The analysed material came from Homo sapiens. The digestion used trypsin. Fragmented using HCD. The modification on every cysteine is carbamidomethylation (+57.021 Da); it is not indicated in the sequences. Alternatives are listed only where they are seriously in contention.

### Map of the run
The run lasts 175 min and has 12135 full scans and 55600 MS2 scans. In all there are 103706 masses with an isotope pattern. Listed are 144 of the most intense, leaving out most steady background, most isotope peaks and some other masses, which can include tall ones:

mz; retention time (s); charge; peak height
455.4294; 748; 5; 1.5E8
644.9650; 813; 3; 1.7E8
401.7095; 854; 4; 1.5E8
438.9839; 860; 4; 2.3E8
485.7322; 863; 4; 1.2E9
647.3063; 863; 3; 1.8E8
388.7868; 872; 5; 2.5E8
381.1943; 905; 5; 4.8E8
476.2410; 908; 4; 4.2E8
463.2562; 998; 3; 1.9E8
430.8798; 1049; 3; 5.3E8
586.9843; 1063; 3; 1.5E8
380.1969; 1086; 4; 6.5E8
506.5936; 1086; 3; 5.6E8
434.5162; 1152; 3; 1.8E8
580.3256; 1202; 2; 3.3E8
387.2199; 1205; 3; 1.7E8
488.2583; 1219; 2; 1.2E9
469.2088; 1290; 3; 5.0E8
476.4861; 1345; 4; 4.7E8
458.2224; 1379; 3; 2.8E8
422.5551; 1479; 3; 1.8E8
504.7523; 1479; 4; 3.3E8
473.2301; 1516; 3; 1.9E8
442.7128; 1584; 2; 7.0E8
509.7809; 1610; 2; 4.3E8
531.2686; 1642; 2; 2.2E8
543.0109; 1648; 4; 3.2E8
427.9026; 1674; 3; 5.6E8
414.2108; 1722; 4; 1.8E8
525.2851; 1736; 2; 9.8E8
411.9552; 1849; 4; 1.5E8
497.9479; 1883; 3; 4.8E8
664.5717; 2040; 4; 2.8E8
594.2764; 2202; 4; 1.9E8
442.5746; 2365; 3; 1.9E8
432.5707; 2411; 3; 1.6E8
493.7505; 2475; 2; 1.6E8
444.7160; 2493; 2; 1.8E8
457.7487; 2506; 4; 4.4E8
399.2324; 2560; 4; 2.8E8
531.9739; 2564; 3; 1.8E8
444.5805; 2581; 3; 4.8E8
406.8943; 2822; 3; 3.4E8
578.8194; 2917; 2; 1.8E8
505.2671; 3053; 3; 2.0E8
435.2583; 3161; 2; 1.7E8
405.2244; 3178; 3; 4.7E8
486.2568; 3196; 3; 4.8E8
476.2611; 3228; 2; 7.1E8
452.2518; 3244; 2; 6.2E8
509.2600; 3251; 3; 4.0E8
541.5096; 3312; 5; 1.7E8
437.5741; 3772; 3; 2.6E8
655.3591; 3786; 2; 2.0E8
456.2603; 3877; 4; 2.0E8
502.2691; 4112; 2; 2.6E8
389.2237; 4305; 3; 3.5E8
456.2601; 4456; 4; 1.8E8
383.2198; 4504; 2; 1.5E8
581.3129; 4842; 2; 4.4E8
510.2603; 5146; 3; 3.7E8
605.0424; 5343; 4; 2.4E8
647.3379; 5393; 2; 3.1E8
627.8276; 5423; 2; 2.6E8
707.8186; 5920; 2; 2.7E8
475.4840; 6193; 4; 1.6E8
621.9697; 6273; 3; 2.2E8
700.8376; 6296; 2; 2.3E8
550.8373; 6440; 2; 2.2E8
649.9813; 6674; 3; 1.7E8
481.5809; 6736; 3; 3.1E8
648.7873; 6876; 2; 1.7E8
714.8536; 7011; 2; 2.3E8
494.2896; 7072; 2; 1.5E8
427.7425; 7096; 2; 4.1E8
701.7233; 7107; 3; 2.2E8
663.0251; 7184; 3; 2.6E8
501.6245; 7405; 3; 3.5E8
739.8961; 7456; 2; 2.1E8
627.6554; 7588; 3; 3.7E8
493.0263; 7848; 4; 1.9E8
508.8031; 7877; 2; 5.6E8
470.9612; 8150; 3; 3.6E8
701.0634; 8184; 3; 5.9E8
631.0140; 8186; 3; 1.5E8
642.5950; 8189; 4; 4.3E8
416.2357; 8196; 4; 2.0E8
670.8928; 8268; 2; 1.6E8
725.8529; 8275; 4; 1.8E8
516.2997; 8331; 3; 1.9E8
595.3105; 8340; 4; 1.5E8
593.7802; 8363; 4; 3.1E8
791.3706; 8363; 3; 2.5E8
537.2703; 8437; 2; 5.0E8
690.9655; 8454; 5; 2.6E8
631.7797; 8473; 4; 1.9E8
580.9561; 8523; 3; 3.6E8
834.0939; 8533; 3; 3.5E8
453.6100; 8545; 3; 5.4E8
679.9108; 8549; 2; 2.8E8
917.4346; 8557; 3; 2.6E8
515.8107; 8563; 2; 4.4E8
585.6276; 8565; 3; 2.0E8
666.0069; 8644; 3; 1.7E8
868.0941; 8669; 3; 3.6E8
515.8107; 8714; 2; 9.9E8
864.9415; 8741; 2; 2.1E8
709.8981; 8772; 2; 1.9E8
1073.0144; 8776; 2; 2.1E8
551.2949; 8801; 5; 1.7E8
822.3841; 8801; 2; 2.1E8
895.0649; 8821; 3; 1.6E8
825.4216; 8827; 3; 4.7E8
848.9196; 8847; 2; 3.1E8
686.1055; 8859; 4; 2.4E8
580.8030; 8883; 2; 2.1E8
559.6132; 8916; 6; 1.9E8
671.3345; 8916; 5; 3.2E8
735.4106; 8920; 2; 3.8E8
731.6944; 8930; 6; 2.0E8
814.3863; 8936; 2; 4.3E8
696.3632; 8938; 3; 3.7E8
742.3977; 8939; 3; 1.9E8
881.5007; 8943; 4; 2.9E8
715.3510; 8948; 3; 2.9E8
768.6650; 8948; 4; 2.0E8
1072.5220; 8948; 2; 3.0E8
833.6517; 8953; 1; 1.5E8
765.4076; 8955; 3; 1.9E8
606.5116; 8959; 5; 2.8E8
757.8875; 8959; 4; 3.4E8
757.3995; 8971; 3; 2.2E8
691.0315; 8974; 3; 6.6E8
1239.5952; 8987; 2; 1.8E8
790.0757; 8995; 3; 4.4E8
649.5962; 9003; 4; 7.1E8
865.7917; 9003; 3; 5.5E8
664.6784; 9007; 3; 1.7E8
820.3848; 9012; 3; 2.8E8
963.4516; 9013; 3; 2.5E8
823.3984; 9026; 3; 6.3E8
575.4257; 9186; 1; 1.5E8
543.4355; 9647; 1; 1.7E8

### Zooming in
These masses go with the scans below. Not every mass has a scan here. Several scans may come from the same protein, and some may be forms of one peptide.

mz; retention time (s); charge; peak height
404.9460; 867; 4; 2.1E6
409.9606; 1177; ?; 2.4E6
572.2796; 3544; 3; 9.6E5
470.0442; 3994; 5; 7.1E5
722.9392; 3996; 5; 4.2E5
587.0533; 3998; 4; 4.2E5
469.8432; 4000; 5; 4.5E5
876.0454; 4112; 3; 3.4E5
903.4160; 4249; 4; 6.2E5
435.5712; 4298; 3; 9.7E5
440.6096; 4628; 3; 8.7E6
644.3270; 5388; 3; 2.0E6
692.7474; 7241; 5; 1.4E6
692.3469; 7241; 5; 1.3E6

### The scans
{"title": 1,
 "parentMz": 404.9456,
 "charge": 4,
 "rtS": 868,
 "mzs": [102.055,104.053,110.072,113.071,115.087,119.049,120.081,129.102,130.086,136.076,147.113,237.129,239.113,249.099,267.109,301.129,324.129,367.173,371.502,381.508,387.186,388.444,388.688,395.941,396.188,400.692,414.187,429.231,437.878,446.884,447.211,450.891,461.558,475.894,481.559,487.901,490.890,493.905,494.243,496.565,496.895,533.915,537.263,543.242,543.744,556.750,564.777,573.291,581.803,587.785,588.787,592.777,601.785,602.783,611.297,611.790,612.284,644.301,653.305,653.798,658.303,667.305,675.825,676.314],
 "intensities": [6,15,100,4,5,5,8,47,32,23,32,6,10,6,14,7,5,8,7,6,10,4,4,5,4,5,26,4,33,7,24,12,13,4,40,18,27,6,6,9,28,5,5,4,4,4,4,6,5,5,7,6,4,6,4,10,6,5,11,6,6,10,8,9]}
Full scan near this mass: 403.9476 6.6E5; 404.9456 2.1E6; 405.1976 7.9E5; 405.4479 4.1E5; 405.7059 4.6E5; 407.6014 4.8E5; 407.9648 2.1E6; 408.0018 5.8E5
Best hit: HEGMSERERQVMK (99%)
Source protein: RILP-like protein 1 (RILPL1, Q5EBL4)
Labelled peaks: 102.055: immonium E; 104.053: immonium M; 110.072: immonium H; 129.102: y1-H2O+; 130.086: y1-NH3+; 147.113: y1+; 239.113: a2+; 249.099: b2-H2O+; 267.109: b2+; 324.129: b3+; 371.502: b9+++; 400.692: parent-NH3++++; 414.187: b10+++; 447.211: b11+++; 450.891: y11+++; 490.890: b12+++; 493.905: y12+++; 494.243: y12+++ 13C; 556.750: b9++; 573.291: y9-NH3++; 581.803: y9++

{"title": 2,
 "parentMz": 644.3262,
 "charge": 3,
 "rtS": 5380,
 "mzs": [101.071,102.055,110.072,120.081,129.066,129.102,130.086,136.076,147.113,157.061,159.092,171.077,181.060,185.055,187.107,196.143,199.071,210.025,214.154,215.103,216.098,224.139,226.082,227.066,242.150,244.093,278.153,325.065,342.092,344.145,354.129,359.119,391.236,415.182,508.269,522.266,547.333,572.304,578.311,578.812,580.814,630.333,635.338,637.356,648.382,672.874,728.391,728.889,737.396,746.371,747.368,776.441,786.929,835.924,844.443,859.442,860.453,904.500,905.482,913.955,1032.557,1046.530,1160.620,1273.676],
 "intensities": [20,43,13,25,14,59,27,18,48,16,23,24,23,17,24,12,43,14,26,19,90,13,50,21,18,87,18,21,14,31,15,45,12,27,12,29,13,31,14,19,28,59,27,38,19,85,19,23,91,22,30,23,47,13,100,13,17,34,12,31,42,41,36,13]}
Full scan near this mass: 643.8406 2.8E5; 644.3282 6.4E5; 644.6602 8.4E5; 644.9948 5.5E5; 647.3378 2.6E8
Best hit: NEDVEALQQQQTRLMK (99%)
Source protein: RILP-like protein 1 (RILPL1, Q5EBL4)
Labelled peaks: 101.071: immonium Q; 102.055: immonium E; 129.102: y1-H2O+; 130.086: y1-NH3+; 147.113: y1+; 187.107: DV-CO internal; 214.154: LQ-CO internal; 215.103: DV internal; 216.098: a2+; 226.082: b2-H2O+; 227.066: b2-NH3+; 242.150: LQ internal; 244.093: b2+; 278.153: y2+; 342.092: b3-NH3+; 344.145: EDV internal; 359.119: b3+; 391.236: y3+; 415.182: DVEA internal; 508.269: y8-NH3++; 547.333: y4+; 572.304: y9-NH3++; 580.814: y9++; 637.356: y10++; 648.382: y5+; 672.874: y11++; 728.391: y12-H2O++; 728.889: y12-H2O++ 13C; 737.396: y12++; 776.441: y6+; 786.929: y13++; 835.924: y14-NH3++; 844.443: y14++; 904.500: y7+; 1032.557: y8+; 1160.620: y9+

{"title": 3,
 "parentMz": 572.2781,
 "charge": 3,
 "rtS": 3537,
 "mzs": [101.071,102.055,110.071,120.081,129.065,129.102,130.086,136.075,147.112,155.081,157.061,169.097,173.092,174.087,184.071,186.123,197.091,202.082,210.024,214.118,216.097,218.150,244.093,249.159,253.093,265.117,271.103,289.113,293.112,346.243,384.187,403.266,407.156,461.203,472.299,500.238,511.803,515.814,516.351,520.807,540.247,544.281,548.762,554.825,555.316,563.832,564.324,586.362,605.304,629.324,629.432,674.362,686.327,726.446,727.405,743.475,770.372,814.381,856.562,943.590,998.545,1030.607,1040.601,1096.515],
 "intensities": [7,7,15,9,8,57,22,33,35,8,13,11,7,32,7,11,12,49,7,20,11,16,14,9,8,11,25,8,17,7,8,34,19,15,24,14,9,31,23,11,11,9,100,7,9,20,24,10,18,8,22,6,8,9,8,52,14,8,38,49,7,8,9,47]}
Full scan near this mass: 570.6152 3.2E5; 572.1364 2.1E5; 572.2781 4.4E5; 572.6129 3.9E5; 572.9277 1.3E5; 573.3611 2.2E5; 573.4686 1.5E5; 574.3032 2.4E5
Best hit: VNEYLPGQQHCLEK (99%)
Source protein: FERM, ARHGEF and pleckstrin domain-containing protein 2 (FARP2, O94887)
Labelled peaks: 101.071: immonium Q; 102.055: immonium E; 110.071: immonium H; 129.102: y1-H2O+; 130.086: y1-NH3+; 136.075: immonium Y; 147.112: y1+; 186.123: a2+; 197.091: b2-NH3+; 214.118: b2+; 407.156: NEY internal; 500.238: y8++; 540.247: y9-NH3++; 548.762: y9++; 605.304: y10++; 686.327: y5+; 814.381: y6+; 1096.515: y9+

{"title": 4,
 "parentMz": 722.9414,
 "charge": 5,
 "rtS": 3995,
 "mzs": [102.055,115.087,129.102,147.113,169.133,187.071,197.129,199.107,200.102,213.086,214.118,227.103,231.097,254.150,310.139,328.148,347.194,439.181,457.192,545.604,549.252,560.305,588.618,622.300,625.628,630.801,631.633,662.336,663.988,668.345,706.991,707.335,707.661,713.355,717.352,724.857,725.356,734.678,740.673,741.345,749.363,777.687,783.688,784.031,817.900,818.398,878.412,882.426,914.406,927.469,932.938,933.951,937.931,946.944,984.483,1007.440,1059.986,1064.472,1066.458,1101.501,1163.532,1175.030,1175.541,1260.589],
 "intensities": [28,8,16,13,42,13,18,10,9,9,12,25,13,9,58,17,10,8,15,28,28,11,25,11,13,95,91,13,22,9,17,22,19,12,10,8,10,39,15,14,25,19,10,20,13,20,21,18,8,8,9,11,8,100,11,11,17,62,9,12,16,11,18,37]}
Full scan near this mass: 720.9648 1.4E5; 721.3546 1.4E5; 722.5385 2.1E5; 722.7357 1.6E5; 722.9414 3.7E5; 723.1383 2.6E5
Best hit: LRERLQGEHSQNGEEEPETEPVGEESISDAEK picked at isotope +2 (99%)
Source protein: RILP-like protein 1 (RILPL1, Q5EBL4)
Labelled peaks: 102.055: immonium E; 129.102: y1-H2O+; 147.113: y1+; 169.133: PV-CO internal; 187.071: GE internal; 197.129: PV internal; 199.107: EP-CO internal; 213.086: ET-H2O internal; 227.103: EP internal; 231.097: ET internal; 254.150: PVG internal; 310.139: PET-H2O internal; 328.148: PET internal; 347.194: y3+; 457.192: EPET internal; 545.604: b14+++; 549.252: y5+; 560.305: b9++; 588.618: b15+++; 622.300: y12-NH3++; 630.801: y12++; 631.633: b16+++; 662.336: y6+; 663.988: b17+++; 706.991: b18+++; 724.857: b12++; 725.356: b12++ 13C; 740.673: b19+++; 749.363: y7+; 783.688: b20+++; 817.900: b14++; 818.398: b14++ 13C; 878.412: y8+; 882.426: b15++; 914.406: y17-H2O++; 937.931: b16-H2O++; 946.944: b16++; 1007.440: y9+; 1059.986: b18++; 1064.472: y10+; 1101.501: b19-H2O++; 1163.532: y11+; 1175.030: b20++; 1175.541: b20++ 13C; 1260.589: y12+

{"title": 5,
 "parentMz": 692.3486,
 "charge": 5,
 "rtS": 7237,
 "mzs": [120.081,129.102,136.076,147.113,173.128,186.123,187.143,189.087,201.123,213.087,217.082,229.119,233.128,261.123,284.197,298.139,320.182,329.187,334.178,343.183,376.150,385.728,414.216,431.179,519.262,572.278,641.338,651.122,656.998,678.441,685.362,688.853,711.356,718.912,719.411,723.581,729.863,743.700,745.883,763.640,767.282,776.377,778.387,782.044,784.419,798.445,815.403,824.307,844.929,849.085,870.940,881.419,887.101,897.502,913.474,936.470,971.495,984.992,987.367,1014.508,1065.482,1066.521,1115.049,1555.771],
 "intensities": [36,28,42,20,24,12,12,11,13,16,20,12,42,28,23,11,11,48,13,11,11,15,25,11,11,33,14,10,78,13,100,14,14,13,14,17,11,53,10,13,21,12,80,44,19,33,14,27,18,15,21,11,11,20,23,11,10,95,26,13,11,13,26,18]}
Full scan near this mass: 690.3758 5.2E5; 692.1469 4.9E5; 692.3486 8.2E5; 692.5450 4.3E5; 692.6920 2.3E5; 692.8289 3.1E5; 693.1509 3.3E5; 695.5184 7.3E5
Best hit: GERQTIIDTVDPYPMGKPPLPRGYHTECTK picked at isotope +1 (90%)
Source protein: Isoform 2 of Rap guanine nucleotide exchange factor 2 (RAPGEF2, Q9Y4G8-2)
Labelled peaks: 129.102: y1-H2O+; 136.076: immonium Y; 147.113: y1+; 173.128: TV-CO internal; 186.123: GK internal; 189.087: DT-CO internal; 201.123: TV internal; 213.087: DP internal; 217.082: DT internal; 229.119: ID internal; 233.128: PY-CO internal; 261.123: PY internal; 334.178: b6-H2O++; 343.183: b6++; 376.150: DPY internal; 414.216: PMGK internal; 431.179: DTVD internal; 519.262: y13+++; 572.278: b5+; 656.998: y17+++; 685.362: b6+; 711.356: y18+++; 729.863: y12++; 743.700: y19+++; 778.387: y13++; 782.044: y20+++; 798.445: b7+; 870.940: y15++; 887.101: y23+++; 913.474: b8+; 936.470: y16++; 984.992: y17++; 1014.508: b9+; 1066.521: y18++; 1115.049: y19++; 1555.771: y13+

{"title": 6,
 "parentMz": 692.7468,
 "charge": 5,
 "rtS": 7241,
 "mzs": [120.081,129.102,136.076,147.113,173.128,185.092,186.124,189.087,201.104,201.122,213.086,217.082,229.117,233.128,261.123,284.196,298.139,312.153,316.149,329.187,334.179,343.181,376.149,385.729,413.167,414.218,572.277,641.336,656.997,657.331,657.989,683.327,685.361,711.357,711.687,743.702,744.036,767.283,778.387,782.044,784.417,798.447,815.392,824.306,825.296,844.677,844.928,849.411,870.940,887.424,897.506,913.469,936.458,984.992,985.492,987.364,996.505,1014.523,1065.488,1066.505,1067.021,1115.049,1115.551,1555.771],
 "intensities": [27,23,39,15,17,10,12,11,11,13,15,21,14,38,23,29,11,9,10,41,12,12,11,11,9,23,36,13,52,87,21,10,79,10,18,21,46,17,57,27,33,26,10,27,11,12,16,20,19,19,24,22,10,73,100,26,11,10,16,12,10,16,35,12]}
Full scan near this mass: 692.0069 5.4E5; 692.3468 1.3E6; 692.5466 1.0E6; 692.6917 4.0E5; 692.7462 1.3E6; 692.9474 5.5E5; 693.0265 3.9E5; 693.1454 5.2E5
Best hit: GERQTIIDTVDPYPMGKPPLPRGYHTECTK picked at isotope +3 (90%)
Source protein: Isoform 2 of Rap guanine nucleotide exchange factor 2 (RAPGEF2, Q9Y4G8-2)
Labelled peaks: 129.102: y1-H2O+; 136.076: immonium Y; 147.113: y1+; 298.139: DTV-H2O internal; 312.153: VDP internal; 316.149: DTV internal; 334.179: b6-H2O++; 343.181: b6++; 376.149: DPY internal; 414.218: PMGK internal; 572.277: b5+; 656.997: y17+++; 657.331: y17+++ 13C; 685.361: b6+; 711.357: y18+++; 711.687: y18+++ 13C; 743.702: y19+++; 744.036: y19+++ 13C; 778.387: y13++; 782.044: y20+++; 798.447: b7+; 870.940: y15++; 887.424: b16++; 913.469: b8+; 936.458: y16++; 984.992: y17++; 985.492: y17++ 13C; 996.505: b9-H2O+; 1014.523: b9+; 1115.049: y19++; 1115.551: y19++ 13C; 1555.771: y13+

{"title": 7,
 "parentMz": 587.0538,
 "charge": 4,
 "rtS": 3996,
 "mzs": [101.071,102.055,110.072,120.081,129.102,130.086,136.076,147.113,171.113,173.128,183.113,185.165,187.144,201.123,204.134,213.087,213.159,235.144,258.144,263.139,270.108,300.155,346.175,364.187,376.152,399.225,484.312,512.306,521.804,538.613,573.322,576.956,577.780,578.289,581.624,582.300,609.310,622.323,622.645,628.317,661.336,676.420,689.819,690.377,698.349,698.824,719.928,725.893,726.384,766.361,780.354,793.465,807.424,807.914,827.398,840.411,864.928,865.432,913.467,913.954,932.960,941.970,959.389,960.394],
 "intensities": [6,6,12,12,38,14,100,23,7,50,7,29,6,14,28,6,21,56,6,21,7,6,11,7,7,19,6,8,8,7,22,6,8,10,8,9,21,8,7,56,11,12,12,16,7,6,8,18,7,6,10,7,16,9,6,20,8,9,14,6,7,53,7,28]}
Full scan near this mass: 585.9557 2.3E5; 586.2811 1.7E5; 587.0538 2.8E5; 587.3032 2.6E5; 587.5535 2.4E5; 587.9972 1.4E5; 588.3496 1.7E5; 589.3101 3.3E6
Best hit: VYTVGPDYAHAEARKSPALDGK (99%)
Source protein: Inositol hexakisphosphate and diphosphoinositol-pentakisphosphate kinase 1 (PPIP5K1, Q6PFW1) (or a close relative)
Labelled peaks: 102.055: immonium E; 110.072: immonium H; 129.102: y1-H2O+; 130.086: y1-NH3+; 136.076: immonium Y; 147.113: y1+; 173.128: TV-CO internal; 183.113: TV-H2O internal; 201.123: TV internal; 204.134: y2+; 213.087: PD internal; 235.144: a2+; 258.144: TVG internal; 263.139: b2+; 270.108: GPD internal; 300.155: ALD internal; 346.175: b3-H2O+; 364.187: b3+; 376.152: PDY internal; 399.225: y8-H2O++; 521.804: y10++; 538.613: y15+++; 576.956: y16+++; 609.310: y17+++; 628.317: y18+++; 661.336: y19+++; 690.377: y13++; 725.893: y14++; 807.424: y15++; 864.928: y16++; 865.432: y16++ 13C; 913.467: y17++; 932.960: y18-H2O++; 941.970: y18++

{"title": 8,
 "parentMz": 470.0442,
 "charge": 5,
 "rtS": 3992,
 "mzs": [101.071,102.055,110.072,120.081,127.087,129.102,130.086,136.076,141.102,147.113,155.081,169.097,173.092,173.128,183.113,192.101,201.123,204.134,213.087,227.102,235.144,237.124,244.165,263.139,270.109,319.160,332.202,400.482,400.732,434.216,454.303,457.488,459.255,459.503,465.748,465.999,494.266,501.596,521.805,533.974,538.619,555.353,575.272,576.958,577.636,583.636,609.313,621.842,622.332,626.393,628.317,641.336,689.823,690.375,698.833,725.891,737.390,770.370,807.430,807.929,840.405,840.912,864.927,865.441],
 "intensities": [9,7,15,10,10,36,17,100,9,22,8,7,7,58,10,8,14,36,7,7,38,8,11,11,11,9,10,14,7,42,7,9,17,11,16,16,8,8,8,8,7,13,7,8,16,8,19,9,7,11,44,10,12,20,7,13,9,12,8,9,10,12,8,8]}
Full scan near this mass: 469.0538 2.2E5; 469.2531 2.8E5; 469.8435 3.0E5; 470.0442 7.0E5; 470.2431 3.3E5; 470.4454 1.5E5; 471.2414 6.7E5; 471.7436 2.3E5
Best hit: VYTVGPDYAHAEARKSPALDGK picked at isotope +1 (99%)
Source protein: Inositol hexakisphosphate and diphosphoinositol-pentakisphosphate kinase 1 (PPIP5K1, Q6PFW1) (or a close relative)
Labelled peaks: 102.055: immonium E; 110.072: immonium H; 127.087: GP-CO internal; 129.102: y1-H2O+; 130.086: y1-NH3+; 136.076: immonium Y; 141.102: PA-CO internal; 147.113: y1+; 155.081: GP internal; 169.097: PA internal; 173.128: TV-CO internal; 183.113: TV-H2O internal; 201.123: TV internal; 204.134: y2+; 213.087: PD internal; 235.144: a2+; 263.139: b2+; 270.109: GPD internal; 319.160: y3+; 521.805: y10++; 538.619: y15+++; 576.958: y16+++; 609.313: y17+++; 621.842: y12++; 628.317: y18+++; 690.375: y13++; 725.891: y14++; 807.430: y15++; 807.929: y15++ 13C; 864.927: y16++

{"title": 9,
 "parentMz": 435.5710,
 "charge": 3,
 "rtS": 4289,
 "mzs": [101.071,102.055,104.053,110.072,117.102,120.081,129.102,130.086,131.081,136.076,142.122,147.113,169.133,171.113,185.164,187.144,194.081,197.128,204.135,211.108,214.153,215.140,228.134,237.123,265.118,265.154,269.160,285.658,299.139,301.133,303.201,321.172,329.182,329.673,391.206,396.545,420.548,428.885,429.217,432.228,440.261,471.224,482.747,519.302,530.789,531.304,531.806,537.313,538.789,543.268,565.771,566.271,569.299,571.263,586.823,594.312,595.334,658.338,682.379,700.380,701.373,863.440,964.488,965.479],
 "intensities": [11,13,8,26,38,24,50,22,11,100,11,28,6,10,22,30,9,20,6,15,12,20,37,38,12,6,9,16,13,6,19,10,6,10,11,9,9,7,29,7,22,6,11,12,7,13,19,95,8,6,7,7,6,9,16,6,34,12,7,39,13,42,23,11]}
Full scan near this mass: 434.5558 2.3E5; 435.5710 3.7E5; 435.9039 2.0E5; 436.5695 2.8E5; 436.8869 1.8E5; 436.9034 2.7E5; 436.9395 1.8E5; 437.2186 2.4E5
Best hit: VQLTYYPHGVK (99%)
Source protein: Inositol hexakisphosphate and diphosphoinositol-pentakisphosphate kinase 1 (PPIP5K1, Q6PFW1)
Labelled peaks: 101.071: immonium Q; 110.072: immonium H; 129.102: y1-H2O+; 130.086: y1-NH3+; 136.076: immonium Y; 147.113: y1+; 187.144: LT-CO internal; 197.128: LT-H2O internal; 211.108: b2-NH3+; 215.140: LT internal; 228.134: b2+; 237.123: TY-CO internal; 265.118: TY internal; 269.160: y5++; 303.201: y3+; 391.206: PHGV internal; 432.228: y7++; 440.261: y4+; 482.747: y8++; 537.313: y5+; 594.312: y10-H2O++; 700.380: y6+; 863.440: y7+; 964.488: y8+

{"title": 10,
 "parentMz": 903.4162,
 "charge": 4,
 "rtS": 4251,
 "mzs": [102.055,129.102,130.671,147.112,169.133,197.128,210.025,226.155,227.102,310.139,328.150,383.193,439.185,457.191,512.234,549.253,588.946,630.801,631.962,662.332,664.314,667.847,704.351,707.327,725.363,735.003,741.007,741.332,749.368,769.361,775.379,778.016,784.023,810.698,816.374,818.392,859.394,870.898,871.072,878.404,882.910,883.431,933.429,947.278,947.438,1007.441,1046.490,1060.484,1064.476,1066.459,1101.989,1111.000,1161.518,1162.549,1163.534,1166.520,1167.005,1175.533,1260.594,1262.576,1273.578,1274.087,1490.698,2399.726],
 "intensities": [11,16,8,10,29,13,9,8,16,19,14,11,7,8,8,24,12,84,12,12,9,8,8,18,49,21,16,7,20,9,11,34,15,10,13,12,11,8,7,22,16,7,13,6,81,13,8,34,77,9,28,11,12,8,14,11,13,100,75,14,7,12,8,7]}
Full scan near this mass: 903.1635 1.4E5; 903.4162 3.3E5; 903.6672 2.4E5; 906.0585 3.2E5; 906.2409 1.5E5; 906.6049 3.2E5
Best hit: LRERLQGEHSQN(deam)GEEEPETEPVGEESISDAEK picked at isotope +1 (90%)
Source protein: RILP-like protein 1 (RILPL1, Q5EBL4)
Labelled peaks: 102.055: immonium E; 129.102: y1-H2O+; 147.112: y1+; 169.133: PV-CO internal; 197.128: PV internal; 227.102: EP internal; 310.139: PET-H2O internal; 328.150: PET internal; 383.193: EPVG internal; 457.191: EPET internal; 512.234: PVGEE internal; 549.253: y5+; 588.946: b15+++; 630.801: y12++; 631.962: b16+++; 662.332: y6+; 664.314: b17+++; 667.847: b11++; 707.327: b18+++; 725.363: b12++; 741.007: b19+++; 749.368: y7+; 784.023: b20+++; 816.374: b21+++; 818.392: b14++; 878.404: y8+; 882.910: b15++; 947.438: b16++; 1007.441: y9+; 1060.484: b18++; 1064.476: y10+; 1101.989: b19-H2O++; 1111.000: b19++; 1163.534: y11+; 1166.520: b20-H2O++; 1167.005: b20-NH3++; 1175.533: b20++; 1260.594: y12+; 1273.578: b22++; 1274.087: b22++ 13C; 1490.698: y14+

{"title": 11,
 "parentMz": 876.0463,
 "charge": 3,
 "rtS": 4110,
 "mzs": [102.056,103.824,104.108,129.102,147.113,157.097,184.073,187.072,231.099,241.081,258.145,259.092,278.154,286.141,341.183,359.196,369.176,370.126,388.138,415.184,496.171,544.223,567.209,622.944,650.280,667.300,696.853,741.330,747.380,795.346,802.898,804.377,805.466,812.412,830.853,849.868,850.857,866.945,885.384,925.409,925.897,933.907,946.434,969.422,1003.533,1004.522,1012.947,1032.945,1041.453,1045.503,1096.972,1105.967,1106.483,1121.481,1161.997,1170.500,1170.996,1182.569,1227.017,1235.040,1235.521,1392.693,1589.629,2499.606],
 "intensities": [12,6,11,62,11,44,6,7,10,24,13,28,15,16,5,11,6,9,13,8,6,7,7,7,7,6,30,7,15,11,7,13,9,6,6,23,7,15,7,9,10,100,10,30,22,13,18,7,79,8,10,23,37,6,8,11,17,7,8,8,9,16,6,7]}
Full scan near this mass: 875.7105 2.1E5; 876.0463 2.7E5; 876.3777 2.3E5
Best hit: GVEEEGSAPAGCGFRPASSENEEMK picked at isotope +1 (99%)
Source protein: Inositol hexakisphosphate and diphosphoinositol-pentakisphosphate kinase 1 (PPIP5K1, Q6PFW1)
Labelled peaks: 102.056: immonium E; 129.102: a2+; 147.113: y1+; 157.097: b2+; 187.072: EG internal; 231.099: EE-CO internal; 241.081: EE-H2O internal; 258.145: a3+; 259.092: EE internal; 278.154: y2+; 286.141: b3+; 370.126: EEE-H2O internal; 388.138: EEE internal; 415.184: b4+; 544.223: b5+; 650.280: y5+; 741.330: y13++; 849.868: y15++; 885.384: y16++; 925.409: y17-NH3++; 933.907: y17++; 969.422: y18++; 1012.947: y19++; 1032.945: y20-NH3++; 1041.453: y20++; 1096.972: y21-H2O++; 1105.967: y21++; 1121.481: y10+; 1161.997: y22-NH3++; 1170.500: y22++; 1170.996: y22++ 13C; 1235.040: y23++

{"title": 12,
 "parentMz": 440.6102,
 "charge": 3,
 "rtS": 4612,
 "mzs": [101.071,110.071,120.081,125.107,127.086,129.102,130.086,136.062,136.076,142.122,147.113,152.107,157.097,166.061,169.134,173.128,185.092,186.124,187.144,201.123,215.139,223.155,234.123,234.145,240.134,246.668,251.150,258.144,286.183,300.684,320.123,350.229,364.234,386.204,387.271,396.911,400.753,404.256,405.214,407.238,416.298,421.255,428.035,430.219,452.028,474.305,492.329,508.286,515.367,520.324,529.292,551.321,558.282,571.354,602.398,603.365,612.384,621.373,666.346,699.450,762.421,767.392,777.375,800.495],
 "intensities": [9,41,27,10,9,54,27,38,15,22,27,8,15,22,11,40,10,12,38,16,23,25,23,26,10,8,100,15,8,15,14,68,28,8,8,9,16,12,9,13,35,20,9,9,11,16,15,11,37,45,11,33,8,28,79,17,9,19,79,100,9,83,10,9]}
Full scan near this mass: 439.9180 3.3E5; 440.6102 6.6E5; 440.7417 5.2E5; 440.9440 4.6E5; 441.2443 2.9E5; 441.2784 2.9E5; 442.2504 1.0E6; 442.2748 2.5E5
Best hit: LHLGVTPSVIRK (99%)
Source protein: Tripeptidyl-peptidase 1 (TPP1, O14773)
Labelled peaks: 110.071: immonium H; 129.102: y1-H2O+; 130.086: y1-NH3+; 147.113: y1+; 157.097: GV internal; 173.128: VT-CO internal; 185.092: PS internal; 201.123: VT internal; 223.155: a2+; 240.134: GVT-H2O internal; 251.150: b2+; 258.144: GVT internal; 350.229: y6++; 364.234: b3+; 400.753: y7++; 407.238: HLGV internal; 416.298: y3+; 421.255: b4+; 492.329: a5+; 515.367: y4+; 520.324: b5+; 602.398: y5+; 603.365: b6-H2O+; 621.373: b6+; 699.450: y6+; 800.495: y7+

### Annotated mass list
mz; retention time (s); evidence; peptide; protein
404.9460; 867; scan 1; HEGMSERERQVMK; RILPL1
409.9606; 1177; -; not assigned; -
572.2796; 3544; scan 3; VNEYLPGQQHCLEK; FARP2
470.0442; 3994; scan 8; VYTVGPDYAHAEARKSPALDGK picked at isotope +1; PPIP5K1 (or a close relative)
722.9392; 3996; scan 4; LRERLQGEHSQNGEEEPETEPVGEESISDAEK picked at isotope +2; RILPL1
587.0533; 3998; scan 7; VYTVGPDYAHAEARKSPALDGK; PPIP5K1 (or a close relative)
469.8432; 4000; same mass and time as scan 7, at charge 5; VYTVGPDYAHAEARKSPALDGK; PPIP5K1 (or a close relative)
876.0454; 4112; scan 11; GVEEEGSAPAGCGFRPASSENEEMK picked at isotope +1; PPIP5K1
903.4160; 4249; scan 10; LRERLQGEHSQN(deam)GEEEPETEPVGEESISDAEK picked at isotope +1; RILPL1
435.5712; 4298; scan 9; VQLTYYPHGVK; PPIP5K1
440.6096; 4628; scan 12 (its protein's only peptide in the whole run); LHLGVTPSVIRK; TPP1 (rests on one peptide)
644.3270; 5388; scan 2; NEDVEALQQQQTRLMK; RILPL1
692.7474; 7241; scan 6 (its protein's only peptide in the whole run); GERQTIIDTVDPYPMGKPPLPRGYHTECTK picked at isotope +3; RAPGEF2 (rests on one peptide)
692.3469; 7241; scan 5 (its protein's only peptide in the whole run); GERQTIIDTVDPYPMGKPPLPRGYHTECTK picked at isotope +1; RAPGEF2 (rests on one peptide)

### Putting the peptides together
- Scans 1, 2, 4 and 10: 3 peptides of RILP-like protein 1 (RILPL1, Q5EBL4). These scans cover residues 152-164, 188-203 and 250-281 of its 403 residues.
- Scans 7, 8, 9 and 11: 3 peptides of Inositol hexakisphosphate and diphosphoinositol-pentakisphosphate kinase 1 (PPIP5K1, Q6PFW1). These scans cover residues 260-281, 490-500 and 915-939 of its 1433 residues. 1 of the peptides could also come from a close relative.